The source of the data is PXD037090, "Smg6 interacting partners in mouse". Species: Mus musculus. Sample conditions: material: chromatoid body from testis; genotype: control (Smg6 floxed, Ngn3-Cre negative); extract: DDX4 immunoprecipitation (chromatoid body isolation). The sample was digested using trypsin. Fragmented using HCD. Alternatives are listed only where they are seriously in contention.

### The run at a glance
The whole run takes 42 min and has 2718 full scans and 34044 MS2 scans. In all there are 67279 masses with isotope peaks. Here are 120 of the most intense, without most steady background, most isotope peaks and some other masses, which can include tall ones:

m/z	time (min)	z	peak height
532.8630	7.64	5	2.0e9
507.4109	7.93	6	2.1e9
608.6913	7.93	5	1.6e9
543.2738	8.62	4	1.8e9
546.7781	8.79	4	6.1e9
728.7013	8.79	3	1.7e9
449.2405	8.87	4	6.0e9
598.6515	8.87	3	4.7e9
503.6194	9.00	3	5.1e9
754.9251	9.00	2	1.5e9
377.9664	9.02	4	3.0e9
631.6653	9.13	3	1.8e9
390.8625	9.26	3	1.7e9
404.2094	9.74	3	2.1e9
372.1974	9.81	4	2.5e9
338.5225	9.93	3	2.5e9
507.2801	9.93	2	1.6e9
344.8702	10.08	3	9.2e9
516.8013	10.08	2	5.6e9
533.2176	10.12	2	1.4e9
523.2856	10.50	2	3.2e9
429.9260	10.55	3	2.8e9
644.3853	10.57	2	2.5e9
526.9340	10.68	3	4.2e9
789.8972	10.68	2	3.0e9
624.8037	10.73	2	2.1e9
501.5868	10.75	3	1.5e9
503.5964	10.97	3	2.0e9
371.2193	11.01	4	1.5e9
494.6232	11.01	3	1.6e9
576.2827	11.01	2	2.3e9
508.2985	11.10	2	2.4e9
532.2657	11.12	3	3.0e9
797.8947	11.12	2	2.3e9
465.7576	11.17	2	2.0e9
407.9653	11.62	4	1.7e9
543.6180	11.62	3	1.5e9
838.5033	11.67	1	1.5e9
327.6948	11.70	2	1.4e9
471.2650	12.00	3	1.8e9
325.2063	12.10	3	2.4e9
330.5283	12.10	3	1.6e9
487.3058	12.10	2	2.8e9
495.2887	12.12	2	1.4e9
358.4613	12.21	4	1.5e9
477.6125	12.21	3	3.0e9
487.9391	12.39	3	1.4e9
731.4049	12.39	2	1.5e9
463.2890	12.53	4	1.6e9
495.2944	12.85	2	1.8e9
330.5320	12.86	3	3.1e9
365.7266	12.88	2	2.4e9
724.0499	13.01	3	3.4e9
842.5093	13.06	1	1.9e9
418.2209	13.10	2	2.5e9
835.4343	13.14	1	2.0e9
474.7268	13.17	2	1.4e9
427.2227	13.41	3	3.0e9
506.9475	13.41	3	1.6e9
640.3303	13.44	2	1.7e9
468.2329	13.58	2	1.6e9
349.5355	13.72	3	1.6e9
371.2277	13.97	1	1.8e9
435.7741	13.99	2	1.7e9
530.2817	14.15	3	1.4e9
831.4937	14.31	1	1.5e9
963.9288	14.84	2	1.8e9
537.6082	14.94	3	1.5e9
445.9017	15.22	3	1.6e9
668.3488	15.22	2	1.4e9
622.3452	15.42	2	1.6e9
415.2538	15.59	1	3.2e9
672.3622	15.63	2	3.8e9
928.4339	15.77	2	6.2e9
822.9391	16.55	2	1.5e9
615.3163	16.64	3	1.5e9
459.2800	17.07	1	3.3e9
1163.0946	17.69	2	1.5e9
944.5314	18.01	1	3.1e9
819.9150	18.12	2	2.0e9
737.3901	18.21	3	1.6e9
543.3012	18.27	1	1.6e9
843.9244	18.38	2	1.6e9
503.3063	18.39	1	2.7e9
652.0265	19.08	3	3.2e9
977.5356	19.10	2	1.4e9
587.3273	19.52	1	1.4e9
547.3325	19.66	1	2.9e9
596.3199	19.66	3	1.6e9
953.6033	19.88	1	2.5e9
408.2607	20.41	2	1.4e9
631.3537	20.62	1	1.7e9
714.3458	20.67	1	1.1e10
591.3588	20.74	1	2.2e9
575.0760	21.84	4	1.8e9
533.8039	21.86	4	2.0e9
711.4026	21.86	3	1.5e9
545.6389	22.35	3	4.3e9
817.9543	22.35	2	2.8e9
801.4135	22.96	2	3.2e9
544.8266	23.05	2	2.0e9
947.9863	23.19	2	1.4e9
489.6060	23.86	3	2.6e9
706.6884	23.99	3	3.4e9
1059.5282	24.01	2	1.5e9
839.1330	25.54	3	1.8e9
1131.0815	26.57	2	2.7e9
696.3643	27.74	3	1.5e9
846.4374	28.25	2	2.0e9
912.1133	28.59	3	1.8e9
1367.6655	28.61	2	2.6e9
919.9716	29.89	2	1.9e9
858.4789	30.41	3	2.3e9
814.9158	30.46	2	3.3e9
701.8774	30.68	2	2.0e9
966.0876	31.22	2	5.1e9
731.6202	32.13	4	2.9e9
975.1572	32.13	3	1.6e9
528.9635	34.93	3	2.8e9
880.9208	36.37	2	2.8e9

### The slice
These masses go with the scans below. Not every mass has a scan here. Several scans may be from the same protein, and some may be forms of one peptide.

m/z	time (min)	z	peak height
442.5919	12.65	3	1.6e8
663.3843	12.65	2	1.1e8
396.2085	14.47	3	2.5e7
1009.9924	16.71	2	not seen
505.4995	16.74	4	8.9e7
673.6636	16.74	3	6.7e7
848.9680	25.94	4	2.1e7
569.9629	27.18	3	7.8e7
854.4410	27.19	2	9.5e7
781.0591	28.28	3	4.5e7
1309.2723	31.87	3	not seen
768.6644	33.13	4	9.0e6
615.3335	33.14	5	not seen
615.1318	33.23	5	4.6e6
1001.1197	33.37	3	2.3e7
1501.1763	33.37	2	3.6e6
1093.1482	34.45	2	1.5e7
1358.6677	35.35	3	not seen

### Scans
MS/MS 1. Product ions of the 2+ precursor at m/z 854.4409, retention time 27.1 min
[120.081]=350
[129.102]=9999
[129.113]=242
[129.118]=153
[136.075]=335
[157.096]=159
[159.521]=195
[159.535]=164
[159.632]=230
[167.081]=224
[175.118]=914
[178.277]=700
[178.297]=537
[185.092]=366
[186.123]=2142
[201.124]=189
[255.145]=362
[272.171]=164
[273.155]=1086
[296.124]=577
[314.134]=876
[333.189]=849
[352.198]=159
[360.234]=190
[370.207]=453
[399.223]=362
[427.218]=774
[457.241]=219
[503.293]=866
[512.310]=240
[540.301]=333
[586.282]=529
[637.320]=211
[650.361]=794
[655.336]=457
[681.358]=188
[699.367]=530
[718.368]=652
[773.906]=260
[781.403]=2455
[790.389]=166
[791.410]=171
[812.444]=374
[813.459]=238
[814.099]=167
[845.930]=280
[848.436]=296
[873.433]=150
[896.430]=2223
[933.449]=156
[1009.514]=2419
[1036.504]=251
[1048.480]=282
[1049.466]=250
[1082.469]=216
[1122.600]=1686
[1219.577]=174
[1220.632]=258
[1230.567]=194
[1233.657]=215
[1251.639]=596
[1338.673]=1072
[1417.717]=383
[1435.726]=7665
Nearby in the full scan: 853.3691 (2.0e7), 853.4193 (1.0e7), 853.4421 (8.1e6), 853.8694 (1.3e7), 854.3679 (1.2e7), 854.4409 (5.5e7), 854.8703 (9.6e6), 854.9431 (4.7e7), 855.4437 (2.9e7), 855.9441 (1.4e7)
Assignment: SGKPSELLDMFGISAR, 0.99
From: Transketolase-like protein 2 (Tktl2, Q9D4D4)
Assigned peaks:
[120.081]=350 imm(F)
[129.102]=9999 unassigned
[129.113]=242 imm(R)
[129.118]=153 unassigned
[136.075]=335 unassigned
[157.096]=159 internal PS-CO
[159.521]=195 unassigned
[159.535]=164 unassigned
[159.632]=230 unassigned
[167.081]=224 internal PS-H2O
[175.118]=914 y1
[178.277]=700 unassigned
[178.297]=537 unassigned
[185.092]=366 internal PS
[186.123]=2142 internal GK
[201.124]=189 internal IS
[255.145]=362 b3-H2O
[272.171]=164 unassigned
[273.155]=1086 b3
[296.124]=577 internal PSE-H2O
[314.134]=876 internal PSE
[333.189]=849 y3
[352.198]=159 b4-H2O
[360.234]=190 unassigned
[370.207]=453 b4
[399.223]=362 unassigned
[427.218]=774 internal PSEL
[457.241]=219 b5
[503.293]=866 y5
[512.310]=240 unassigned
[540.301]=333 internal PSELL
[586.282]=529 b6
[637.320]=211 unassigned
[650.361]=794 y6
[655.336]=457 unassigned
[681.358]=188 b7-H2O
[699.367]=530 b7
[718.368]=652 y13²⁺
[773.906]=260 y14-NH3²⁺
[781.403]=2455 y7
[790.389]=166 unassigned
[791.410]=171 unassigned
[812.444]=374 b8
[813.459]=238 unassigned
[814.099]=167 unassigned
[845.930]=280 p-NH3²⁺
[848.436]=296 unassigned
[873.433]=150 unassigned
[896.430]=2223 y8
[933.449]=156 unassigned
[1009.514]=2419 y9
[1036.504]=251 unassigned
[1048.480]=282 unassigned
[1049.466]=250 unassigned
[1082.469]=216 unassigned
[1122.600]=1686 y10
[1219.577]=174 unassigned
[1220.632]=258 unassigned
[1230.567]=194 unassigned
[1233.657]=215 unassigned
[1251.639]=596 y11
[1338.673]=1072 y12
[1417.717]=383 y13-H2O
[1435.726]=7665 y13

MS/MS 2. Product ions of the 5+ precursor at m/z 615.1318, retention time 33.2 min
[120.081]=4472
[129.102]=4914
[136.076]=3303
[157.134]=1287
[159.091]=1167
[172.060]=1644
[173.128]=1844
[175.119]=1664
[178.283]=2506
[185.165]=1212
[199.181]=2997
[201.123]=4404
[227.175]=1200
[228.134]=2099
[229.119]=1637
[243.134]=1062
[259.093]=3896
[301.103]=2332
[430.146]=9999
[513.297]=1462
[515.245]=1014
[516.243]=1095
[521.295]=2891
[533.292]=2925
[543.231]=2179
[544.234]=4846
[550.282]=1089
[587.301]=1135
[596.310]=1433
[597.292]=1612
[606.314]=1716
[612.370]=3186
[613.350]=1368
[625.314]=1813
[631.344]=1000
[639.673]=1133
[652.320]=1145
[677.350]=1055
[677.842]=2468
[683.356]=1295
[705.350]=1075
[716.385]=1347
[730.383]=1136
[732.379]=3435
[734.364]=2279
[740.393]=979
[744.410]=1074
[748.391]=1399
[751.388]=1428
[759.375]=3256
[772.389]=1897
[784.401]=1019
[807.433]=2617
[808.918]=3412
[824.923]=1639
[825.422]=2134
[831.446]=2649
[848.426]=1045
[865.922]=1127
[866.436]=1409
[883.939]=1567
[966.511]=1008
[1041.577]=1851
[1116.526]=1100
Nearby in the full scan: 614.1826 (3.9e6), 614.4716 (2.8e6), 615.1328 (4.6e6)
Assignment: AKLAEVLEAVMPHLDQTPSPLVSSVFHR, 0.90
From: Ubiquitin conjugation factor E4 A (Ube4a, E9Q735)
Assigned peaks:
[120.081]=4472 imm(F)
[129.102]=4914 unassigned
[136.076]=3303 unassigned
[157.134]=1287 unassigned
[159.091]=1167 unassigned
[172.060]=1644 unassigned
[173.128]=1844 unassigned
[175.119]=1664 y1
[178.283]=2506 unassigned
[185.165]=1212 unassigned
[199.181]=2997 unassigned
[201.123]=4404 unassigned
[227.175]=1200 unassigned
[228.134]=2099 unassigned
[229.119]=1637 unassigned
[243.134]=1062 unassigned
[259.093]=3896 unassigned
[301.103]=2332 unassigned
[430.146]=9999 unassigned
[513.297]=1462 b5
[515.245]=1014 unassigned
[516.243]=1095 unassigned
[521.295]=2891 y9²⁺
[533.292]=2925 unassigned
[543.231]=2179 unassigned
[544.234]=4846 unassigned
[550.282]=1089 unassigned
[587.301]=1135 unassigned
[596.310]=1433 unassigned
[597.292]=1612 unassigned
[606.314]=1716 unassigned
[612.370]=3186 b6
[613.350]=1368 y11²⁺
[625.314]=1813 unassigned
[631.344]=1000 unassigned
[639.673]=1133 y17³⁺
[652.320]=1145 unassigned
[677.350]=1055 unassigned
[677.842]=2468 unassigned
[683.356]=1295 y18³⁺
[705.350]=1075 unassigned
[716.385]=1347 y19³⁺
[730.383]=1136 unassigned
[732.379]=3435 y6
[734.364]=2279 unassigned
[740.393]=979 unassigned
[744.410]=1074 unassigned
[748.391]=1399 unassigned
[751.388]=1428 unassigned
[759.375]=3256 unassigned
[772.389]=1897 unassigned
[784.401]=1019 unassigned
[807.433]=2617 unassigned
[808.918]=3412 unassigned
[824.923]=1639 unassigned
[825.422]=2134 unassigned
[831.446]=2649 y7
[848.426]=1045 unassigned
[865.922]=1127 unassigned
[866.436]=1409 unassigned
[883.939]=1567 unassigned
[966.511]=1008 b27³⁺
[1041.577]=1851 y9
[1116.526]=1100 unassigned

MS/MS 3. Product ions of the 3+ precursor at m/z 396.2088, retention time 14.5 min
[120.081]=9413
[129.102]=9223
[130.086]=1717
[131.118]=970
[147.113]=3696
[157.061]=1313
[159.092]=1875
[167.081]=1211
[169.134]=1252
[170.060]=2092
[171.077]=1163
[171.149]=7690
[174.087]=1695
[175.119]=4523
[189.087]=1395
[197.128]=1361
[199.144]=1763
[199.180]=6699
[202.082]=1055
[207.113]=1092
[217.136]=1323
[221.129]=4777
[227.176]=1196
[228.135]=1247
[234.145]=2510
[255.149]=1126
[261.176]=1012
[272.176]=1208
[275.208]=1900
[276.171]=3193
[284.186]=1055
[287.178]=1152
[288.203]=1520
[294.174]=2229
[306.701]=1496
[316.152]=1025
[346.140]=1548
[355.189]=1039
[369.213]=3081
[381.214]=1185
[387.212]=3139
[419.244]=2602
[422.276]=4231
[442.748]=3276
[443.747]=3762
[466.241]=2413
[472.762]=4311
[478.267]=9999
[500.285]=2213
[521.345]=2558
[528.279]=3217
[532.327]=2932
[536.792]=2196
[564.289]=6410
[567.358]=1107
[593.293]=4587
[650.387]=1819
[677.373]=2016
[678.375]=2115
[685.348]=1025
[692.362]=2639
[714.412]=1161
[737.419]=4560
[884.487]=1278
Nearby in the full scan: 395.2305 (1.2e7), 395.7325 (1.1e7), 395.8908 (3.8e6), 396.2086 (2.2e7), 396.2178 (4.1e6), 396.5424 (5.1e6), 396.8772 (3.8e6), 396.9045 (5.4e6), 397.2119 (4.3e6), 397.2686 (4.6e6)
Assignment: NSTFSEVFKK, 0.99
From: Transketolase-like protein 2 (Tktl2, Q9D4D4)
Assigned peaks:
[120.081]=9413 imm(F)
[129.102]=9223 y1-H2O
[130.086]=1717 y1-NH3
[131.118]=970 unassigned
[147.113]=3696 y1
[157.061]=1313 unassigned
[159.092]=1875 unassigned
[167.081]=1211 unassigned
[169.134]=1252 unassigned
[170.060]=2092 unassigned
[171.077]=1163 unassigned
[171.149]=7690 unassigned
[174.087]=1695 a2
[175.119]=4523 unassigned
[189.087]=1395 unassigned
[197.128]=1361 unassigned
[199.144]=1763 unassigned
[199.180]=6699 unassigned
[202.082]=1055 b2
[207.113]=1092 unassigned
[217.136]=1323 unassigned
[221.129]=4777 unassigned
[227.176]=1196 unassigned
[228.135]=1247 unassigned
[234.145]=2510 unassigned
[255.149]=1126 unassigned
[261.176]=1012 y4²⁺
[272.176]=1208 unassigned
[275.208]=1900 y2
[276.171]=3193 unassigned
[284.186]=1055 unassigned
[287.178]=1152 unassigned
[288.203]=1520 unassigned
[294.174]=2229 unassigned
[306.701]=1496 unassigned
[316.152]=1025 internal SEV
[346.140]=1548 unassigned
[355.189]=1039 unassigned
[369.213]=3081 y6²⁺
[381.214]=1185 unassigned
[387.212]=3139 unassigned
[419.244]=2602 unassigned
[422.276]=4231 y3
[442.748]=3276 y7²⁺
[443.747]=3762 unassigned
[466.241]=2413 unassigned
[472.762]=4311 unassigned
[478.267]=9999 unassigned
[500.285]=2213 unassigned
[521.345]=2558 y4
[528.279]=3217 y9-NH3²⁺
[532.327]=2932 unassigned
[536.792]=2196 y9²⁺
[564.289]=6410 unassigned
[567.358]=1107 unassigned
[593.293]=4587 unassigned
[650.387]=1819 y5
[677.373]=2016 unassigned
[678.375]=2115 unassigned
[685.348]=1025 unassigned
[692.362]=2639 unassigned
[714.412]=1161 unassigned
[737.419]=4560 y6
[884.487]=1278 y7

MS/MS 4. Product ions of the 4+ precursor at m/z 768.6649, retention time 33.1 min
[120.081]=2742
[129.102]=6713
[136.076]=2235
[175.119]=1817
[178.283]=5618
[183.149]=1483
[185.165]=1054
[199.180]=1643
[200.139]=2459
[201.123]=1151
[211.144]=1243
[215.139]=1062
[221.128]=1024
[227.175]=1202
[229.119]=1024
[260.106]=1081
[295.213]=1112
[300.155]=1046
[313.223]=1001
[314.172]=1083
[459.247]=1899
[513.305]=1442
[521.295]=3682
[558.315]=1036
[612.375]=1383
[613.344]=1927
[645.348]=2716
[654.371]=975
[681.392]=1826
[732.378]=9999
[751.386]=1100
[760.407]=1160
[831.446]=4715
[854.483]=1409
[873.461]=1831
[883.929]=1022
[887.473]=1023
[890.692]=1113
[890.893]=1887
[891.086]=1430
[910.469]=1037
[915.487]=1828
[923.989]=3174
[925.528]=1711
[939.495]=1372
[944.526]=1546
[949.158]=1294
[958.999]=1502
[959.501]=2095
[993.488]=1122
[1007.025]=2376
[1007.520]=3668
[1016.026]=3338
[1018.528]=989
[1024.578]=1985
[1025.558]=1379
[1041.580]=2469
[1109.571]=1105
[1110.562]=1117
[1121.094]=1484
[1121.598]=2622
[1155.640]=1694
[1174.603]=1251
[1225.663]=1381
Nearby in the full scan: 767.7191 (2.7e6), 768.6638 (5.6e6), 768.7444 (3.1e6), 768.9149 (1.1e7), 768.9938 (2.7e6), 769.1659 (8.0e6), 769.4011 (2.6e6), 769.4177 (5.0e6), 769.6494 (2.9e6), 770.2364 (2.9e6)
The same neutral mass as scan 2, at another charge and at about the same time. Shared peaks include that scan's b5, b6, y1, y6, y7, y9, y9²⁺ and y11²⁺.
Assignment: AKLAEVLEAVMPHLDQTPSPLVSSVFHR, 0.99
From: Ubiquitin conjugation factor E4 A (Ube4a, E9Q735)
Assigned peaks:
[120.081]=2742 imm(F)
[129.102]=6713 unassigned
[136.076]=2235 unassigned
[175.119]=1817 y1
[178.283]=5618 unassigned
[183.149]=1483 internal PL-CO
[185.165]=1054 unassigned
[199.180]=1643 unassigned
[200.139]=2459 b2
[201.123]=1151 internal EV-CO
[211.144]=1243 internal PL
[215.139]=1062 unassigned
[221.128]=1024 unassigned
[227.175]=1202 unassigned
[229.119]=1024 internal EV
[260.106]=1081 unassigned
[295.213]=1112 b3-H2O
[300.155]=1046 internal AEV
[313.223]=1001 b3
[314.172]=1083 y5-H2O²⁺
[459.247]=1899 y3
[513.305]=1442 b5
[521.295]=3682 y9²⁺
[558.315]=1036 y4
[612.375]=1383 b6
[613.344]=1927 y11²⁺
[645.348]=2716 y5
[654.371]=975 unassigned
[681.392]=1826 unassigned
[732.378]=9999 y6
[751.386]=1100 unassigned
[760.407]=1160 unassigned
[831.446]=4715 y7
[854.483]=1409 b8
[873.461]=1831 b16²⁺
[883.929]=1022 unassigned
[887.473]=1023 unassigned
[890.692]=1113 unassigned
[890.893]=1887 unassigned
[891.086]=1430 unassigned
[910.469]=1037 y16²⁺
[915.487]=1828 b17-NH3²⁺
[923.989]=3174 b17²⁺
[925.528]=1711 b9
[939.495]=1372 unassigned
[944.526]=1546 y8
[949.158]=1294 unassigned
[958.999]=1502 y17²⁺
[959.501]=2095 y17²⁺ isotope
[993.488]=1122 unassigned
[1007.025]=2376 b19-H2O²⁺
[1007.520]=3668 b19-NH3²⁺
[1016.026]=3338 b19²⁺
[1018.528]=989 unassigned
[1024.578]=1985 unassigned
[1025.558]=1379 unassigned
[1041.580]=2469 y9
[1109.571]=1105 y20²⁺
[1110.562]=1117 unassigned
[1121.094]=1484 b21²⁺
[1121.598]=2622 b21²⁺ isotope
[1155.640]=1694 b11
[1174.603]=1251 unassigned
[1225.663]=1381 y11

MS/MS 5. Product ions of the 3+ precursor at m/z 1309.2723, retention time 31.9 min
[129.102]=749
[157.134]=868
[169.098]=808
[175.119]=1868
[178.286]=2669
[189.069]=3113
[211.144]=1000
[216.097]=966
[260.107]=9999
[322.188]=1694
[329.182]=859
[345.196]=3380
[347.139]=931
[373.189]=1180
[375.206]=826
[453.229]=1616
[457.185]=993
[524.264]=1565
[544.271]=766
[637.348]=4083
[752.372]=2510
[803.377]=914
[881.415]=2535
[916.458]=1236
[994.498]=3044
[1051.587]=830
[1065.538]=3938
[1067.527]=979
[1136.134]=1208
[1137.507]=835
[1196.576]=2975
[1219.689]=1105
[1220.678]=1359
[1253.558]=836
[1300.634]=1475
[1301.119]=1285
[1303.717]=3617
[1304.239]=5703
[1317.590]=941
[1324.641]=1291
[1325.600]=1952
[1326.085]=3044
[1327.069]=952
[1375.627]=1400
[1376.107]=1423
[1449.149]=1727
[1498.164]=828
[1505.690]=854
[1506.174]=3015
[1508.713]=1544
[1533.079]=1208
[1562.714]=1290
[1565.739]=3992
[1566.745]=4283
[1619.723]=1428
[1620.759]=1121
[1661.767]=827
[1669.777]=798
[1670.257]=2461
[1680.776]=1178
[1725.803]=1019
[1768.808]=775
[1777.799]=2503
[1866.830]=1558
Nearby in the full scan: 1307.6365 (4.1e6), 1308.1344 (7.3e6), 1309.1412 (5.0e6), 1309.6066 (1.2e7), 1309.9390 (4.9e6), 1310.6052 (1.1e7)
Assignment: MGAISQTNINFVGSHC[+57.0215]GVSVGEDGPSQMALEDLAMFR, 0.99
From: Transketolase-like protein 2 (Tktl2, Q9D4D4)
Assigned peaks:
[129.102]=749 unassigned
[157.134]=868 unassigned
[169.098]=808 unassigned
[175.119]=1868 y1
[178.286]=2669 unassigned
[189.069]=3113 b2
[211.144]=1000 unassigned
[216.097]=966 internal SQ
[260.107]=9999 b3
[322.188]=1694 y2
[329.182]=859 internal ISQ
[345.196]=3380 a4
[347.139]=931 internal SQM
[373.189]=1180 b4
[375.206]=826 unassigned
[453.229]=1616 y3
[457.185]=993 unassigned
[524.264]=1565 y4
[544.271]=766 unassigned
[637.348]=4083 y5
[752.372]=2510 y6
[803.377]=914 b8
[881.415]=2535 y7
[916.458]=1236 b9
[994.498]=3044 y8
[1051.587]=830 unassigned
[1065.538]=3938 y9
[1067.527]=979 unassigned
[1136.134]=1208 unassigned
[1137.507]=835 unassigned
[1196.576]=2975 y10
[1219.689]=1105 unassigned
[1220.678]=1359 unassigned
[1253.558]=836 y23²⁺
[1300.634]=1475 unassigned
[1301.119]=1285 unassigned
[1303.717]=3617 unassigned
[1304.239]=5703 unassigned
[1317.590]=941 unassigned
[1324.641]=1291 y11
[1325.600]=1952 y25²⁺
[1326.085]=3044 unassigned
[1327.069]=952 unassigned
[1375.627]=1400 unassigned
[1376.107]=1423 unassigned
[1449.149]=1727 unassigned
[1498.164]=828 unassigned
[1505.690]=854 y28²⁺
[1506.174]=3015 unassigned
[1508.713]=1544 y13
[1533.079]=1208 unassigned
[1562.714]=1290 unassigned
[1565.739]=3992 y14
[1566.745]=4283 y14 isotope
[1619.723]=1428 unassigned
[1620.759]=1121 unassigned
[1661.767]=827 unassigned
[1669.777]=798 y31²⁺
[1670.257]=2461 unassigned
[1680.776]=1178 y15
[1725.803]=1019 unassigned
[1768.808]=775 y33-NH3²⁺
[1777.799]=2503 unassigned
[1866.830]=1558 y17

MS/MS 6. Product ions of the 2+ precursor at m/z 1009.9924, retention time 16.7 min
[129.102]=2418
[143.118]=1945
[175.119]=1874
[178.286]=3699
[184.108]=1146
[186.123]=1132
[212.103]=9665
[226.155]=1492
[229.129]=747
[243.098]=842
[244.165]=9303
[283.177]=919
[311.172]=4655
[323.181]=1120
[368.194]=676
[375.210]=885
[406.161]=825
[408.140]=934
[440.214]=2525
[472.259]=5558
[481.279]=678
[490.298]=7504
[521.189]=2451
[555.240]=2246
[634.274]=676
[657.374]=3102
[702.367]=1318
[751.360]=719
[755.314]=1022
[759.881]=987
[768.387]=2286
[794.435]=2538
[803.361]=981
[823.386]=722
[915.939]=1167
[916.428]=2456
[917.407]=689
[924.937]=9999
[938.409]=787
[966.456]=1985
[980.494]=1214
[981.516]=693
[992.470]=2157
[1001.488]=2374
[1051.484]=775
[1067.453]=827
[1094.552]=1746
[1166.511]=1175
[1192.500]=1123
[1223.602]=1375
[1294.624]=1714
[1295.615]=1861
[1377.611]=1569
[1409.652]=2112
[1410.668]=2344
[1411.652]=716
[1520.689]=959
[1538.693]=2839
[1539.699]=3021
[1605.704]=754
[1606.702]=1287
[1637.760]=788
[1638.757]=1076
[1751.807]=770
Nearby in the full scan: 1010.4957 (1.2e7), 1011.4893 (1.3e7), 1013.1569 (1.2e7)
Assignment: GIPNVEDAENWHGKPMPK, 0.99
From: Transketolase-like protein 2 (Tktl2, Q9D4D4)
Assigned peaks:
[129.102]=2418 y1-H2O
[143.118]=1945 a2
[175.119]=1874 unassigned
[178.286]=3699 unassigned
[184.108]=1146 internal PN-CO
[186.123]=1132 internal GK
[212.103]=9665 internal PN
[226.155]=1492 y2-H2O
[229.129]=747 unassigned
[243.098]=842 unassigned
[244.165]=9303 y2
[283.177]=919 internal GKP
[311.172]=4655 internal PNV
[323.181]=1120 internal HGK
[368.194]=676 unassigned
[375.210]=885 y3
[406.161]=825 unassigned
[408.140]=934 unassigned
[440.214]=2525 internal PNVE
[472.259]=5558 y4
[481.279]=678 b5
[490.298]=7504 unassigned
[521.189]=2451 unassigned
[555.240]=2246 internal PNVED
[634.274]=676 unassigned
[657.374]=3102 y6
[702.367]=1318 unassigned
[751.360]=719 unassigned
[755.314]=1022 unassigned
[759.881]=987 unassigned
[768.387]=2286 unassigned
[794.435]=2538 y7
[803.361]=981 unassigned
[823.386]=722 unassigned
[915.939]=1167 y16-H2O²⁺
[916.428]=2456 y16-NH3²⁺
[917.407]=689 unassigned
[924.937]=9999 y16²⁺
[938.409]=787 unassigned
[966.456]=1985 unassigned
[980.494]=1214 y8
[981.516]=693 unassigned
[992.470]=2157 unassigned
[1001.488]=2374 p-NH3²⁺
[1051.484]=775 unassigned
[1067.453]=827 unassigned
[1094.552]=1746 y9
[1166.511]=1175 unassigned
[1192.500]=1123 unassigned
[1223.602]=1375 y10
[1294.624]=1714 y11
[1295.615]=1861 unassigned
[1377.611]=1569 unassigned
[1409.652]=2112 y12
[1410.668]=2344 unassigned
[1411.652]=716 unassigned
[1520.689]=959 y13-H2O
[1538.693]=2839 y13
[1539.699]=3021 y13 isotope
[1605.704]=754 unassigned
[1606.702]=1287 unassigned
[1637.760]=788 y14
[1638.757]=1076 y14 isotope
[1751.807]=770 y15

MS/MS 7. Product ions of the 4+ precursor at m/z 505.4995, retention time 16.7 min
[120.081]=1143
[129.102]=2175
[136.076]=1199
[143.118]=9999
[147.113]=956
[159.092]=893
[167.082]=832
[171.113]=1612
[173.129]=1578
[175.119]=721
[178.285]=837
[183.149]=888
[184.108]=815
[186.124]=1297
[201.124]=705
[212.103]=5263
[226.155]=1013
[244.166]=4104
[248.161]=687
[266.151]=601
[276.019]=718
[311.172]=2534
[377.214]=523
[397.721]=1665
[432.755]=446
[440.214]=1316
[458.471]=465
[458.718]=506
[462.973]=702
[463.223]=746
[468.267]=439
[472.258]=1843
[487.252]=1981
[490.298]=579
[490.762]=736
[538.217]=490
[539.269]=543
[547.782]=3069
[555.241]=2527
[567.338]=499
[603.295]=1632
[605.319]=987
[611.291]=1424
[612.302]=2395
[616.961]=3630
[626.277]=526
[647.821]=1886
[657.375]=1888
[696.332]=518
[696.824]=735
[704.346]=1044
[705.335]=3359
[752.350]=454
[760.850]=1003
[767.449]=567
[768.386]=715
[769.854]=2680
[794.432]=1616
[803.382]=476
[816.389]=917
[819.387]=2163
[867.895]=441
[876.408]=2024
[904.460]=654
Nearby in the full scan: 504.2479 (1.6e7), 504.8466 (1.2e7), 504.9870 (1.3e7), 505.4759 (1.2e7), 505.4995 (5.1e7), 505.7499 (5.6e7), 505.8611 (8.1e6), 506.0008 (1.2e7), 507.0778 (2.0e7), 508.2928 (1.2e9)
The same neutral mass as scan 6, in a different charge state and at about the same time. Shared peaks include scan 6's y2, y4, y6 and y7.
Assignment: GIPNVEDAENWHGKPMPK, 0.99
From: Transketolase-like protein 2 (Tktl2, Q9D4D4)
Assigned peaks:
[120.081]=1143 unassigned
[129.102]=2175 y1-H2O
[136.076]=1199 unassigned
[143.118]=9999 a2
[147.113]=956 y1
[159.092]=893 imm(W)
[167.082]=832 unassigned
[171.113]=1612 b2
[173.129]=1578 unassigned
[175.119]=721 unassigned
[178.285]=837 unassigned
[183.149]=888 unassigned
[184.108]=815 internal PN-CO
[186.124]=1297 internal GK
[201.124]=705 unassigned
[212.103]=5263 internal PN
[226.155]=1013 y2-H2O
[244.166]=4104 y2
[248.161]=687 unassigned
[266.151]=601 unassigned
[276.019]=718 unassigned
[311.172]=2534 internal PNV
[377.214]=523 unassigned
[397.721]=1665 y7²⁺
[432.755]=446 unassigned
[440.214]=1316 internal PNVE
[458.471]=465 unassigned
[458.718]=506 unassigned
[462.973]=702 y16⁴⁺
[463.223]=746 y16⁴⁺ isotope
[468.267]=439 unassigned
[472.258]=1843 y4
[487.252]=1981 unassigned
[490.298]=579 unassigned
[490.762]=736 y8²⁺
[538.217]=490 unassigned
[539.269]=543 y9-NH3²⁺
[547.782]=3069 y9²⁺
[555.241]=2527 internal PNVED
[567.338]=499 unassigned
[603.295]=1632 y10-H2O²⁺
[605.319]=987 unassigned
[611.291]=1424 unassigned
[612.302]=2395 y10²⁺
[616.961]=3630 y16³⁺
[626.277]=526 internal PNVEDA
[647.821]=1886 y11²⁺
[657.375]=1888 y6
[696.332]=518 y12-H2O²⁺
[696.824]=735 y12-NH3²⁺
[704.346]=1044 unassigned
[705.335]=3359 y12²⁺
[752.350]=454 unassigned
[760.850]=1003 y13-H2O²⁺
[767.449]=567 unassigned
[768.386]=715 unassigned
[769.854]=2680 y13²⁺
[794.432]=1616 y7
[803.382]=476 unassigned
[816.389]=917 unassigned
[819.387]=2163 y14²⁺
[867.895]=441 y15-NH3²⁺
[876.408]=2024 y15²⁺
[904.460]=654 unassigned

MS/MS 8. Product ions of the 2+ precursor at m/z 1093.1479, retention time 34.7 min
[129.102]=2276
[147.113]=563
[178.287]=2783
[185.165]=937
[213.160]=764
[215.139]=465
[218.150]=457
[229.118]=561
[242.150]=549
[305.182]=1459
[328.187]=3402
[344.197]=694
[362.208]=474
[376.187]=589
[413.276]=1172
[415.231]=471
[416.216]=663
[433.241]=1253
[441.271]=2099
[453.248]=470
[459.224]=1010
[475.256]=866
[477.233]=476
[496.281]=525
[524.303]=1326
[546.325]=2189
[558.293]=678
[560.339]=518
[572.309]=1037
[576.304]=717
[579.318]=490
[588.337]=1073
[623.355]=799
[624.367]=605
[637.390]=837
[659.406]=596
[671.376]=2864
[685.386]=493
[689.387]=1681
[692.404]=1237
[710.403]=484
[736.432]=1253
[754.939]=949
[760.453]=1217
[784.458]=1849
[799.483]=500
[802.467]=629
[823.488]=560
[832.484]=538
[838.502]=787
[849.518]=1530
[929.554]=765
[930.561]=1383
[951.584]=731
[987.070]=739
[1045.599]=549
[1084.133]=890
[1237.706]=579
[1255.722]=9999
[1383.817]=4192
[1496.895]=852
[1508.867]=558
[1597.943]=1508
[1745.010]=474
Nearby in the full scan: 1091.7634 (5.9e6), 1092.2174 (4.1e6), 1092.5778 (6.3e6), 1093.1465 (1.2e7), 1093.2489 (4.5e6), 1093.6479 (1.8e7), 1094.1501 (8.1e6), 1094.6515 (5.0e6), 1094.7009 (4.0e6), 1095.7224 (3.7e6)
Assignment: VIDLFTIKPLDAVTIIQSAK, 0.99
From: Transketolase-like protein 2 (Tktl2, Q9D4D4)
Assigned peaks:
[129.102]=2276 y1-H2O
[147.113]=563 y1
[178.287]=2783 unassigned
[185.165]=937 a2
[213.160]=764 b2
[215.139]=465 internal TI
[218.150]=457 y2
[229.118]=561 internal ID
[242.150]=549 internal IQ
[305.182]=1459 y3
[328.187]=3402 b3
[344.197]=694 internal LFT-H2O
[362.208]=474 internal LFT
[376.187]=589 internal DLF
[413.276]=1172 a4
[415.231]=471 y4-H2O
[416.216]=663 y4-NH3
[433.241]=1253 y4
[441.271]=2099 b4
[453.248]=470 unassigned
[459.224]=1010 unassigned
[475.256]=866 unassigned
[477.233]=476 internal DLFT
[496.281]=525 unassigned
[524.303]=1326 unassigned
[546.325]=2189 y5
[558.293]=678 unassigned
[560.339]=518 a5
[572.309]=1037 unassigned
[576.304]=717 unassigned
[579.318]=490 unassigned
[588.337]=1073 b5
[623.355]=799 unassigned
[624.367]=605 unassigned
[637.390]=837 unassigned
[659.406]=596 y6
[671.376]=2864 b6-H2O
[685.386]=493 unassigned
[689.387]=1681 b6
[692.404]=1237 y13²⁺
[710.403]=484 unassigned
[736.432]=1253 unassigned
[754.939]=949 b14-H2O²⁺
[760.453]=1217 y7
[784.458]=1849 b7-H2O
[799.483]=500 y15²⁺
[802.467]=629 b7
[823.488]=560 unassigned
[832.484]=538 unassigned
[838.502]=787 unassigned
[849.518]=1530 unassigned
[929.554]=765 y17²⁺
[930.561]=1383 b8
[951.584]=731 unassigned
[987.070]=739 y18²⁺
[1045.599]=549 y10
[1084.133]=890 p-H2O²⁺
[1237.706]=579 b11-H2O
[1255.722]=9999 b11
[1383.817]=4192 y13
[1496.895]=852 y14
[1508.867]=558 b14-H2O
[1597.943]=1508 y15
[1745.010]=474 y16

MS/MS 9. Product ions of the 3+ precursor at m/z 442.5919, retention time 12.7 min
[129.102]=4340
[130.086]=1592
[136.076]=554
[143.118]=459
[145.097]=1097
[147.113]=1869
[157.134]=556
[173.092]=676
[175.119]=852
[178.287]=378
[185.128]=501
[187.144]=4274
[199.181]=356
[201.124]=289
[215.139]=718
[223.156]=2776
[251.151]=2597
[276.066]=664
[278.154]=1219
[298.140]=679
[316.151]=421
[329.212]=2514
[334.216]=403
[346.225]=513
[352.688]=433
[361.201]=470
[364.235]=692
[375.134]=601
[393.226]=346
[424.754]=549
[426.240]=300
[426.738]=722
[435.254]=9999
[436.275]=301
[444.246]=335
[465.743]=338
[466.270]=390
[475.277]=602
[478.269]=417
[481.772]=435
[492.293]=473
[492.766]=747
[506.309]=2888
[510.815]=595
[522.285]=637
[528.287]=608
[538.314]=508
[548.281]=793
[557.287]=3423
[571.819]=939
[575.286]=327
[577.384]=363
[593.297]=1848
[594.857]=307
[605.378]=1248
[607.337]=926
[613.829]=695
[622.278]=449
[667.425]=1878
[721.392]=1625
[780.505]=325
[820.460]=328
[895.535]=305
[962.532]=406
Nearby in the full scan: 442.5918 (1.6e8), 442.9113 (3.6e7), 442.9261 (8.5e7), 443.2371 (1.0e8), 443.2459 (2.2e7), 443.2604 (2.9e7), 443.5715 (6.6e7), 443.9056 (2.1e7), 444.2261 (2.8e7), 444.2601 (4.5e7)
Assignment: HIIAAVKDTVMK, 0.99
From: Transketolase-like protein 2 (Tktl2, Q9D4D4)
Assigned peaks:
[129.102]=4340 y1-H2O
[130.086]=1592 y1-NH3
[136.076]=554 unassigned
[143.118]=459 unassigned
[145.097]=1097 unassigned
[147.113]=1869 y1
[157.134]=556 unassigned
[173.092]=676 unassigned
[175.119]=852 unassigned
[178.287]=378 unassigned
[185.128]=501 unassigned
[187.144]=4274 unassigned
[199.181]=356 unassigned
[201.124]=289 unassigned
[215.139]=718 unassigned
[223.156]=2776 a2
[251.151]=2597 b2
[276.066]=664 unassigned
[278.154]=1219 y2
[298.140]=679 internal DTV-H2O
[316.151]=421 internal DTV
[329.212]=2514 unassigned
[334.216]=403 unassigned
[346.225]=513 b3-H2O
[352.688]=433 y6-NH3²⁺
[361.201]=470 y6²⁺
[364.235]=692 b3
[375.134]=601 unassigned
[393.226]=346 unassigned
[424.754]=549 b8²⁺
[426.240]=300 unassigned
[426.738]=722 unassigned
[435.254]=9999 unassigned
[436.275]=301 unassigned
[444.246]=335 internal VKDT
[465.743]=338 unassigned
[466.270]=390 b9-H2O²⁺
[475.277]=602 b9²⁺
[478.269]=417 y4
[481.772]=435 y9²⁺
[492.293]=473 unassigned
[492.766]=747 unassigned
[506.309]=2888 b5
[510.815]=595 unassigned
[522.285]=637 unassigned
[528.287]=608 unassigned
[538.314]=508 y10²⁺
[548.281]=793 unassigned
[557.287]=3423 unassigned
[571.819]=939 unassigned
[575.286]=327 y5-H2O
[577.384]=363 a6
[593.297]=1848 y5
[594.857]=307 y11²⁺
[605.378]=1248 b6
[607.337]=926 unassigned
[613.829]=695 unassigned
[622.278]=449 unassigned
[667.425]=1878 unassigned
[721.392]=1625 y6
[780.505]=325 unassigned
[820.460]=328 y7
[895.535]=305 unassigned
[962.532]=406 y9

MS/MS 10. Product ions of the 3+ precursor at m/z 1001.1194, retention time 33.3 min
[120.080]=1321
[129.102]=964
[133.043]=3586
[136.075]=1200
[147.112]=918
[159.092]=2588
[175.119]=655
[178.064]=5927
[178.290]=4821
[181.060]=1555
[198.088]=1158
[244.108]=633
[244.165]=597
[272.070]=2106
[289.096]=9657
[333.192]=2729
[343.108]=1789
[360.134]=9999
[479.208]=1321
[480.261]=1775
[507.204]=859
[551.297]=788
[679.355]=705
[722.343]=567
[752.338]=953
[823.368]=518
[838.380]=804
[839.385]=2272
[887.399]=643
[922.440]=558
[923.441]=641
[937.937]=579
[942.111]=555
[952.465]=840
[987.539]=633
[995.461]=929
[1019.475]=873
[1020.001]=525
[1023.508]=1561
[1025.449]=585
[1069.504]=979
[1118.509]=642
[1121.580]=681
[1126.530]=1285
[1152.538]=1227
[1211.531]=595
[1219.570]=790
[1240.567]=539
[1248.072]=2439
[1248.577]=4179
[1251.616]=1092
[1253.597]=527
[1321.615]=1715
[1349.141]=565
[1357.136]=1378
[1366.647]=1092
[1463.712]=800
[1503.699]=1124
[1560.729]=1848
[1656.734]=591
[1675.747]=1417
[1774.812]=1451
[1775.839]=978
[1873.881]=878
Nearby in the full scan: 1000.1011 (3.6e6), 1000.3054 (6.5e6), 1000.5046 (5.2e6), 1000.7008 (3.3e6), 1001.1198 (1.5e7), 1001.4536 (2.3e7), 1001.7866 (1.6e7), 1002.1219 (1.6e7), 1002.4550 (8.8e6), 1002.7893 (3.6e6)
Assignment: C[+57.0215]QAFGWNTYVVDGHDVEALC[+57.0215]QAFWK, 0.99
From: Transketolase-like protein 2 (Tktl2, Q9D4D4)
Assigned peaks:
[120.080]=1321 imm(F)
[129.102]=964 y1-H2O
[133.043]=3586 a1
[136.075]=1200 imm(Y)
[147.112]=918 y1
[159.092]=2588 imm(W)
[175.119]=655 unassigned
[178.064]=5927 unassigned
[178.290]=4821 unassigned
[181.060]=1555 unassigned
[198.088]=1158 unassigned
[244.108]=633 internal GW
[244.165]=597 unassigned
[272.070]=2106 b2-NH3
[289.096]=9657 b2
[333.192]=2729 y2
[343.108]=1789 b3-NH3
[360.134]=9999 b3
[479.208]=1321 a4
[480.261]=1775 y3
[507.204]=859 b4
[551.297]=788 y4
[679.355]=705 y5
[722.343]=567 unassigned
[752.338]=953 unassigned
[823.368]=518 unassigned
[838.380]=804 y14²⁺
[839.385]=2272 y6
[887.399]=643 unassigned
[922.440]=558 unassigned
[923.441]=641 unassigned
[937.937]=579 unassigned
[942.111]=555 unassigned
[952.465]=840 y7
[987.539]=633 unassigned
[995.461]=929 unassigned
[1019.475]=873 unassigned
[1020.001]=525 unassigned
[1023.508]=1561 y8
[1025.449]=585 b18²⁺
[1069.504]=979 y18²⁺
[1118.509]=642 unassigned
[1121.580]=681 unassigned
[1126.530]=1285 y19²⁺
[1152.538]=1227 y9
[1211.531]=595 unassigned
[1219.570]=790 y20²⁺
[1240.567]=539 unassigned
[1248.072]=2439 y21²⁺
[1248.577]=4179 y21²⁺ isotope
[1251.616]=1092 y10
[1253.597]=527 unassigned
[1321.615]=1715 y22²⁺
[1349.141]=565 unassigned
[1357.136]=1378 y23²⁺
[1366.647]=1092 y11
[1463.712]=800 unassigned
[1503.699]=1124 y12
[1560.729]=1848 y13
[1656.734]=591 unassigned
[1675.747]=1417 y14
[1774.812]=1451 y15
[1775.839]=978 unassigned
[1873.881]=878 y16

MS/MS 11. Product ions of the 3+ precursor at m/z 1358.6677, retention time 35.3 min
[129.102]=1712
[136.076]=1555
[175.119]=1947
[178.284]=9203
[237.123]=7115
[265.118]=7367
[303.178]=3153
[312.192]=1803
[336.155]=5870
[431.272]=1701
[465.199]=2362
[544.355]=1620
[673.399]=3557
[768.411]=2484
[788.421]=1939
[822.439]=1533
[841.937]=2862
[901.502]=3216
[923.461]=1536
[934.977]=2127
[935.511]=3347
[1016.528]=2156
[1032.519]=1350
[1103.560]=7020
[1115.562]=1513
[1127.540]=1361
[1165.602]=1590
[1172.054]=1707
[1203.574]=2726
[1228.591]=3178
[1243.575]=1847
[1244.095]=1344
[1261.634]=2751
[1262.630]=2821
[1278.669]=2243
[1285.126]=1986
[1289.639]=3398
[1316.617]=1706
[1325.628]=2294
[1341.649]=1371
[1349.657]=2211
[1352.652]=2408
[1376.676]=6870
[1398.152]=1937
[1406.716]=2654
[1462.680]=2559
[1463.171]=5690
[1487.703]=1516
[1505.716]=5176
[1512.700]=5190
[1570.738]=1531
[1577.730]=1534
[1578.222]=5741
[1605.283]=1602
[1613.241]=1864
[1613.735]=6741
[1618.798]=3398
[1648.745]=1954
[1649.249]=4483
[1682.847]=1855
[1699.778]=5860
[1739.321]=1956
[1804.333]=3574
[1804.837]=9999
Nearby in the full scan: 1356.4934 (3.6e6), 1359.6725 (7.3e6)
Assignment: KIENISHLTELQEFWMNDNLLESWSDLDELKGAR, 0.99
From: Protein phosphatase 1 regulatory subunit 7 (Ppp1r7, Q3UM45)
Assigned peaks:
[129.102]=1712 unassigned
[136.076]=1555 unassigned
[175.119]=1947 y1
[178.284]=9203 unassigned
[237.123]=7115 unassigned
[265.118]=7367 unassigned
[303.178]=3153 y3
[312.192]=1803 unassigned
[336.155]=5870 unassigned
[431.272]=1701 y4
[465.199]=2362 unassigned
[544.355]=1620 y5
[673.399]=3557 y6
[768.411]=2484 b13²⁺
[788.421]=1939 y7
[822.439]=1533 b7
[841.937]=2862 b14²⁺
[901.502]=3216 y8
[923.461]=1536 y16²⁺
[934.977]=2127 b15²⁺
[935.511]=3347 b8
[1016.528]=2156 y9
[1032.519]=1350 unassigned
[1103.560]=7020 y10
[1115.562]=1513 unassigned
[1127.540]=1361 unassigned
[1165.602]=1590 b10
[1172.054]=1707 b19²⁺
[1203.574]=2726 unassigned
[1228.591]=3178 b20²⁺
[1243.575]=1847 unassigned
[1244.095]=1344 unassigned
[1261.634]=2751 unassigned
[1262.630]=2821 unassigned
[1278.669]=2243 unassigned
[1285.126]=1986 b21²⁺
[1289.639]=3398 y11
[1316.617]=1706 unassigned
[1325.628]=2294 y22-H2O²⁺
[1341.649]=1371 unassigned
[1349.657]=2211 b22²⁺
[1352.652]=2408 p-H2O³⁺
[1376.676]=6870 y12
[1398.152]=1937 unassigned
[1406.716]=2654 unassigned
[1462.680]=2559 unassigned
[1463.171]=5690 unassigned
[1487.703]=1516 y13-H2O
[1505.716]=5176 y13
[1512.700]=5190 unassigned
[1570.738]=1531 unassigned
[1577.730]=1534 unassigned
[1578.222]=5741 b26-H2O²⁺
[1605.283]=1602 unassigned
[1613.241]=1864 unassigned
[1613.735]=6741 unassigned
[1618.798]=3398 y14
[1648.745]=1954 unassigned
[1649.249]=4483 unassigned
[1682.847]=1855 b14
[1699.778]=5860 unassigned
[1739.321]=1956 unassigned
[1804.333]=3574 unassigned
[1804.837]=9999 unassigned

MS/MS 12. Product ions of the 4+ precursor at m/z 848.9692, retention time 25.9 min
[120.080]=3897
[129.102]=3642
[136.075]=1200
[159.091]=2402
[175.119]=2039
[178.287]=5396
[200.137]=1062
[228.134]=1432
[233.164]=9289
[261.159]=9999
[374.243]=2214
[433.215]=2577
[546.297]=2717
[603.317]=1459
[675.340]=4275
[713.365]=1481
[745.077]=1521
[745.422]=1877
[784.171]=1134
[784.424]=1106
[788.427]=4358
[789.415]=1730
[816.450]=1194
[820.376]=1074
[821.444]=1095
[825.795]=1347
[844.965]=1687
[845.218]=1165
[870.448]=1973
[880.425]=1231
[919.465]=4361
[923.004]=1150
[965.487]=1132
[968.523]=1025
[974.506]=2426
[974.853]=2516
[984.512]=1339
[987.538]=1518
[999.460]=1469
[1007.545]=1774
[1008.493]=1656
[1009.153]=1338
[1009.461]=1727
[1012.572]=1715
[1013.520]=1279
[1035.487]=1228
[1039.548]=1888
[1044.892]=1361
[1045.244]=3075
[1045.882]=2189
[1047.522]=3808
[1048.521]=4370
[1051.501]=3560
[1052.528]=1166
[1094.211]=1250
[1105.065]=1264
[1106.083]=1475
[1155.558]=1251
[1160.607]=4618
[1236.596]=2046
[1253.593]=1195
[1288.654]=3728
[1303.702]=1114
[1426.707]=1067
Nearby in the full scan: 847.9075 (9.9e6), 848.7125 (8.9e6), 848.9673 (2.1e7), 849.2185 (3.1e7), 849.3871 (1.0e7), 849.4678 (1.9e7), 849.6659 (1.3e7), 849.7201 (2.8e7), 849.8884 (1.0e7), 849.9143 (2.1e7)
Assignment: LFLVNNKINKIENISNLHQLQMLELGSNR, 0.99
From: Protein phosphatase 1 regulatory subunit 7 (Ppp1r7, Q3UM45)
Assigned peaks:
[120.080]=3897 imm(F)
[129.102]=3642 unassigned
[136.075]=1200 unassigned
[159.091]=2402 unassigned
[175.119]=2039 y1
[178.287]=5396 unassigned
[200.137]=1062 internal IN-CO
[228.134]=1432 internal IN
[233.164]=9289 a2
[261.159]=9999 b2
[374.243]=2214 b3
[433.215]=2577 y4
[546.297]=2717 y5
[603.317]=1459 unassigned
[675.340]=4275 y6
[713.365]=1481 y12²⁺
[745.077]=1521 b19³⁺
[745.422]=1877 unassigned
[784.171]=1134 unassigned
[784.424]=1106 unassigned
[788.427]=4358 y7
[789.415]=1730 unassigned
[816.450]=1194 unassigned
[820.376]=1074 unassigned
[821.444]=1095 unassigned
[825.795]=1347 unassigned
[844.965]=1687 unassigned
[845.218]=1165 unassigned
[870.448]=1973 y15²⁺
[880.425]=1231 unassigned
[919.465]=4361 y8
[923.004]=1150 unassigned
[965.487]=1132 unassigned
[968.523]=1025 unassigned
[974.506]=2426 unassigned
[974.853]=2516 unassigned
[984.512]=1339 unassigned
[987.538]=1518 b25³⁺
[999.460]=1469 unassigned
[1007.545]=1774 unassigned
[1008.493]=1656 unassigned
[1009.153]=1338 unassigned
[1009.461]=1727 unassigned
[1012.572]=1715 unassigned
[1013.520]=1279 unassigned
[1035.487]=1228 unassigned
[1039.548]=1888 unassigned
[1044.892]=1361 y27³⁺
[1045.244]=3075 unassigned
[1045.882]=2189 unassigned
[1047.522]=3808 y9
[1048.521]=4370 y18²⁺
[1051.501]=3560 unassigned
[1052.528]=1166 unassigned
[1094.211]=1250 unassigned
[1105.065]=1264 y19²⁺
[1106.083]=1475 unassigned
[1155.558]=1251 unassigned
[1160.607]=4618 y10
[1236.596]=2046 unassigned
[1253.593]=1195 unassigned
[1288.654]=3728 y11
[1303.702]=1114 unassigned
[1426.707]=1067 unassigned

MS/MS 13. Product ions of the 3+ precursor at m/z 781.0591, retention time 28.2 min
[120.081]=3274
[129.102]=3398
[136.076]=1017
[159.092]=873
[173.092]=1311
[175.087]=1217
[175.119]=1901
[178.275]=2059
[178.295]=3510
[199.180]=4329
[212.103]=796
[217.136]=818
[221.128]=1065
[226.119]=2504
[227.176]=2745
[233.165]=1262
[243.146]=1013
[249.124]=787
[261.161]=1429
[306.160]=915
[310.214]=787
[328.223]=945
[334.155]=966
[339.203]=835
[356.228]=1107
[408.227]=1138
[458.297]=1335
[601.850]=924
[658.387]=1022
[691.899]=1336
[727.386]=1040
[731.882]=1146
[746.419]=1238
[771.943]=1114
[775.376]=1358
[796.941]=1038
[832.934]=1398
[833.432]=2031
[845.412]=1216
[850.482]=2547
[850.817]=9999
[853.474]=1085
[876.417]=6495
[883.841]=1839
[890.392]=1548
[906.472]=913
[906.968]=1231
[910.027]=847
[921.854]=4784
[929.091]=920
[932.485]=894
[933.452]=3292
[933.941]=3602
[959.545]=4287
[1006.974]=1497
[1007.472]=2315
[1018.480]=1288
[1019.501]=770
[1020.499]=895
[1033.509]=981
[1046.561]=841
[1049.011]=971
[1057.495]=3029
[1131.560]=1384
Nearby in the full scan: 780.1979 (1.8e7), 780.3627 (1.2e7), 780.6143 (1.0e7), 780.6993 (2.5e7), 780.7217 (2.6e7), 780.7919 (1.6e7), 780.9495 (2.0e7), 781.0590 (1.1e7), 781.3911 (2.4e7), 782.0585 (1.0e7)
Assignment: LLTFNPTYC[+57.0215]VLKDLNDEER at M+1, 0.90
From: Ubiquitin conjugation factor E4 A (Ube4a, E9Q735)
Assigned peaks:
[120.081]=3274 imm(F)
[129.102]=3398 unassigned
[136.076]=1017 imm(Y)
[159.092]=873 unassigned
[173.092]=1311 unassigned
[175.087]=1217 unassigned
[175.119]=1901 y1
[178.275]=2059 unassigned
[178.295]=3510 unassigned
[199.180]=4329 a2
[212.103]=796 unassigned
[217.136]=818 unassigned
[221.128]=1065 unassigned
[226.119]=2504 unassigned
[227.176]=2745 b2
[233.165]=1262 unassigned
[243.146]=1013 unassigned
[249.124]=787 unassigned
[261.161]=1429 unassigned
[306.160]=915 unassigned
[310.214]=787 b3-H2O
[328.223]=945 b3
[334.155]=966 unassigned
[339.203]=835 unassigned
[356.228]=1107 unassigned
[408.227]=1138 unassigned
[458.297]=1335 unassigned
[601.850]=924 unassigned
[658.387]=1022 unassigned
[691.899]=1336 unassigned
[727.386]=1040 unassigned
[731.882]=1146 unassigned
[746.419]=1238 unassigned
[771.943]=1114 unassigned
[775.376]=1358 unassigned
[796.941]=1038 unassigned
[832.934]=1398 unassigned
[833.432]=2031 unassigned
[845.412]=1216 unassigned
[850.482]=2547 unassigned
[850.817]=9999 unassigned
[853.474]=1085 unassigned
[876.417]=6495 y14²⁺
[883.841]=1839 unassigned
[890.392]=1548 y7
[906.472]=913 unassigned
[906.968]=1231 unassigned
[910.027]=847 unassigned
[921.854]=4784 unassigned
[929.091]=920 unassigned
[932.485]=894 b8-H2O
[933.452]=3292 unassigned
[933.941]=3602 unassigned
[959.545]=4287 unassigned
[1006.974]=1497 y16²⁺
[1007.472]=2315 y16²⁺ isotope
[1018.480]=1288 y8
[1019.501]=770 unassigned
[1020.499]=895 unassigned
[1033.509]=981 unassigned
[1046.561]=841 unassigned
[1049.011]=971 unassigned
[1057.495]=3029 y17²⁺
[1131.560]=1384 y9

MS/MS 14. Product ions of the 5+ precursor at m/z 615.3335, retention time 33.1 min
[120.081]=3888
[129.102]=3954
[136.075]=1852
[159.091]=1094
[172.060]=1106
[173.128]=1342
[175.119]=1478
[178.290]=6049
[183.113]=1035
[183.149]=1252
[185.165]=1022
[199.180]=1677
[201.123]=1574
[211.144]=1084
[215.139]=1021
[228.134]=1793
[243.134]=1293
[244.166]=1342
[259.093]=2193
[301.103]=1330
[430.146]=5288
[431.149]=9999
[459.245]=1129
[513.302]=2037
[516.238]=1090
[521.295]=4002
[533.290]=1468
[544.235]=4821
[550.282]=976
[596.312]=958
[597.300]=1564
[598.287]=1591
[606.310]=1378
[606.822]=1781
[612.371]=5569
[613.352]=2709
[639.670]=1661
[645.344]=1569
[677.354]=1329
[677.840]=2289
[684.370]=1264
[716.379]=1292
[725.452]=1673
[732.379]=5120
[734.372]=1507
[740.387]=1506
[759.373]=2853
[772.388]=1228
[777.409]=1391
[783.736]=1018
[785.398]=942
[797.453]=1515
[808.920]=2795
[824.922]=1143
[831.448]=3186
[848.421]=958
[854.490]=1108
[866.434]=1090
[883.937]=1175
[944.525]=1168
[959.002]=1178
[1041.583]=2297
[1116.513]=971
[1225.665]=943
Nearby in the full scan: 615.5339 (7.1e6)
Assignment: AKLAEVLEAVMPHLDQTPSPLVSSVFHR at M+1, 0.99
From: Ubiquitin conjugation factor E4 A (Ube4a, E9Q735)
Assigned peaks:
[120.081]=3888 imm(F)
[129.102]=3954 unassigned
[136.075]=1852 unassigned
[159.091]=1094 unassigned
[172.060]=1106 unassigned
[173.128]=1342 unassigned
[175.119]=1478 y1
[178.290]=6049 unassigned
[183.113]=1035 b2-NH3
[183.149]=1252 unassigned
[185.165]=1022 unassigned
[199.180]=1677 unassigned
[201.123]=1574 unassigned
[211.144]=1084 unassigned
[215.139]=1021 unassigned
[228.134]=1793 unassigned
[243.134]=1293 unassigned
[244.166]=1342 unassigned
[259.093]=2193 unassigned
[301.103]=1330 unassigned
[430.146]=5288 unassigned
[431.149]=9999 unassigned
[459.245]=1129 y3
[513.302]=2037 b5
[516.238]=1090 unassigned
[521.295]=4002 y9²⁺
[533.290]=1468 unassigned
[544.235]=4821 unassigned
[550.282]=976 unassigned
[596.312]=958 unassigned
[597.300]=1564 unassigned
[598.287]=1591 unassigned
[606.310]=1378 unassigned
[606.822]=1781 unassigned
[612.371]=5569 b6
[613.352]=2709 unassigned
[639.670]=1661 y17³⁺
[645.344]=1569 y5
[677.354]=1329 unassigned
[677.840]=2289 unassigned
[684.370]=1264 unassigned
[716.379]=1292 y19³⁺
[725.452]=1673 b7
[732.379]=5120 y6
[734.372]=1507 unassigned
[740.387]=1506 unassigned
[759.373]=2853 unassigned
[772.388]=1228 unassigned
[777.409]=1391 unassigned
[783.736]=1018 unassigned
[785.398]=942 y14²⁺
[797.453]=1515 unassigned
[808.920]=2795 unassigned
[824.922]=1143 unassigned
[831.448]=3186 y7
[848.421]=958 unassigned
[854.490]=1108 b8
[866.434]=1090 unassigned
[883.937]=1175 unassigned
[944.525]=1168 y8
[959.002]=1178 y17²⁺
[1041.583]=2297 y9
[1116.513]=971 unassigned
[1225.665]=943 y11

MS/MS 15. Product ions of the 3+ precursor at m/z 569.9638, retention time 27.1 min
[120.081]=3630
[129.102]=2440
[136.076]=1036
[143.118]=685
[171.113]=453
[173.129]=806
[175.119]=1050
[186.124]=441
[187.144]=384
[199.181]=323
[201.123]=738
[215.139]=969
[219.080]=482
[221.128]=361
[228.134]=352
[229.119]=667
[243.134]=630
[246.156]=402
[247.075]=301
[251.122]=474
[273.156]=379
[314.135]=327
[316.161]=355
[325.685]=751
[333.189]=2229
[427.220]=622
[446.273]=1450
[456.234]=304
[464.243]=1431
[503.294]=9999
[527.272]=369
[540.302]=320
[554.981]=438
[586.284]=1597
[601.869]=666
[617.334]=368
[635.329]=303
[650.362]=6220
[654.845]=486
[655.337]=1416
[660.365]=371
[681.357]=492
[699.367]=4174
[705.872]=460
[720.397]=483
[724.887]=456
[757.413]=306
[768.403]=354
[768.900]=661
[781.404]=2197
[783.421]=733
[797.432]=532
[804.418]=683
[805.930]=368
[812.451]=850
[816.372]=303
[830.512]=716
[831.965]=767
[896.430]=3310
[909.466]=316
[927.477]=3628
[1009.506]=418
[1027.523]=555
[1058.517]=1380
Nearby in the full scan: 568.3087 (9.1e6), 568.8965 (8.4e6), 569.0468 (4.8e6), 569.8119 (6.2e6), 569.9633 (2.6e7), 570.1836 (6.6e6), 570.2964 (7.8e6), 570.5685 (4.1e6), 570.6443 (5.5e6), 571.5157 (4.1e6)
Same neutral mass as scan 1, in a different charge state and at about the same time. Shared peaks include that scan's b8, y1, y3, y5, y6, y7, y8 and y9.
Assignment: SGKPSELLDMFGISAR, 0.99
From: Transketolase-like protein 2 (Tktl2, Q9D4D4)
Assigned peaks:
[120.081]=3630 imm(F)
[129.102]=2440 unassigned
[136.076]=1036 unassigned
[143.118]=685 internal GI-CO
[171.113]=453 internal GI
[173.129]=806 internal IS-CO
[175.119]=1050 y1
[186.124]=441 internal GK
[187.144]=384 unassigned
[199.181]=323 unassigned
[201.123]=738 internal IS
[215.139]=969 internal EL-CO
[219.080]=482 internal DM-CO
[221.128]=361 unassigned
[228.134]=352 unassigned
[229.119]=667 internal LD
[243.134]=630 internal EL
[246.156]=402 y2
[247.075]=301 internal DM
[251.122]=474 unassigned
[273.156]=379 b3
[314.135]=327 internal PSE
[316.161]=355 y3-NH3
[325.685]=751 y6²⁺
[333.189]=2229 y3
[427.220]=622 internal PSEL
[446.273]=1450 y4
[456.234]=304 unassigned
[464.243]=1431 b9²⁺
[503.294]=9999 y5
[527.272]=369 unassigned
[540.302]=320 internal PSELL
[554.981]=438 unassigned
[586.284]=1597 b6
[601.869]=666 unassigned
[617.334]=368 unassigned
[635.329]=303 unassigned
[650.362]=6220 y6
[654.845]=486 unassigned
[655.337]=1416 unassigned
[660.365]=371 unassigned
[681.357]=492 b7-H2O
[699.367]=4174 b7
[705.872]=460 unassigned
[720.397]=483 unassigned
[724.887]=456 unassigned
[757.413]=306 unassigned
[768.403]=354 unassigned
[768.900]=661 unassigned
[781.404]=2197 y7
[783.421]=733 unassigned
[797.432]=532 unassigned
[804.418]=683 unassigned
[805.930]=368 unassigned
[812.451]=850 b8
[816.372]=303 unassigned
[830.512]=716 unassigned
[831.965]=767 unassigned
[896.430]=3310 y8
[909.466]=316 b9-H2O
[927.477]=3628 b9
[1009.506]=418 y9
[1027.523]=555 unassigned
[1058.517]=1380 b10

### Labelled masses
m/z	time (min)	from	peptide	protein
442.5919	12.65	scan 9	HIIAAVKDTVMK	Tktl2
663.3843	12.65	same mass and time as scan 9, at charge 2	HIIAAVKDTVMK	Tktl2
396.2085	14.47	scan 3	NSTFSEVFKK	Tktl2
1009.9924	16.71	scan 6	GIPNVEDAENWHGKPMPK	Tktl2
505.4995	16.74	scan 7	GIPNVEDAENWHGKPMPK	Tktl2
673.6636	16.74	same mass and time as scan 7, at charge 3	GIPNVEDAENWHGKPMPK	Tktl2
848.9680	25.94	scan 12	LFLVNNKINKIENISNLHQLQMLELGSNR	Ppp1r7
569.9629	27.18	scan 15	SGKPSELLDMFGISAR	Tktl2
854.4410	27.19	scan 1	SGKPSELLDMFGISAR	Tktl2
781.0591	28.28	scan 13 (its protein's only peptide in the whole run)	LLTFNPTYC[+57.0215]VLKDLNDEER at M+1	Ube4a (rests on one peptide)
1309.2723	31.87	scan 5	MGAISQTNINFVGSHC[+57.0215]GVSVGEDGPSQMALEDLAMFR	Tktl2
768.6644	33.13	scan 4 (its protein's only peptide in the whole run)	AKLAEVLEAVMPHLDQTPSPLVSSVFHR	Ube4a (rests on one peptide)
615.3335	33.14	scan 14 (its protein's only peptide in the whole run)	AKLAEVLEAVMPHLDQTPSPLVSSVFHR at M+1	Ube4a (rests on one peptide)
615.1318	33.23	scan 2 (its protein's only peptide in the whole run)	AKLAEVLEAVMPHLDQTPSPLVSSVFHR	Ube4a (rests on one peptide)
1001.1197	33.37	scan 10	C[+57.0215]QAFGWNTYVVDGHDVEALC[+57.0215]QAFWK	Tktl2
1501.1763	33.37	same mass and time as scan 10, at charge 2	C[+57.0215]QAFGWNTYVVDGHDVEALC[+57.0215]QAFWK	Tktl2
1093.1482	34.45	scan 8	VIDLFTIKPLDAVTIIQSAK	Tktl2
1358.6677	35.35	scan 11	KIENISHLTELQEFWMNDNLLESWSDLDELKGAR	Ppp1r7

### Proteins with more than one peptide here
- Scans 1, 3, 5, 6, 7, 8, 9, 10 and 15: 7 peptides of Transketolase-like protein 2 (Tktl2, Q9D4D4). These scans cover residues 208-232, 252-269, 349-358, 407-443, 536-555 and 600-627 of its 627 residues.
- Scans 2, 4, 13 and 14: 2 peptides of Ubiquitin conjugation factor E4 A (Ube4a, E9Q735). These scans cover residues 457-475 and 678-705 of its 1028 residues.
- Scans 11 and 12: 2 peptides of Protein phosphatase 1 regulatory subunit 7 (Ppp1r7, Q3UM45). These scans cover residues 170-198 and 289-322 of its 361 residues.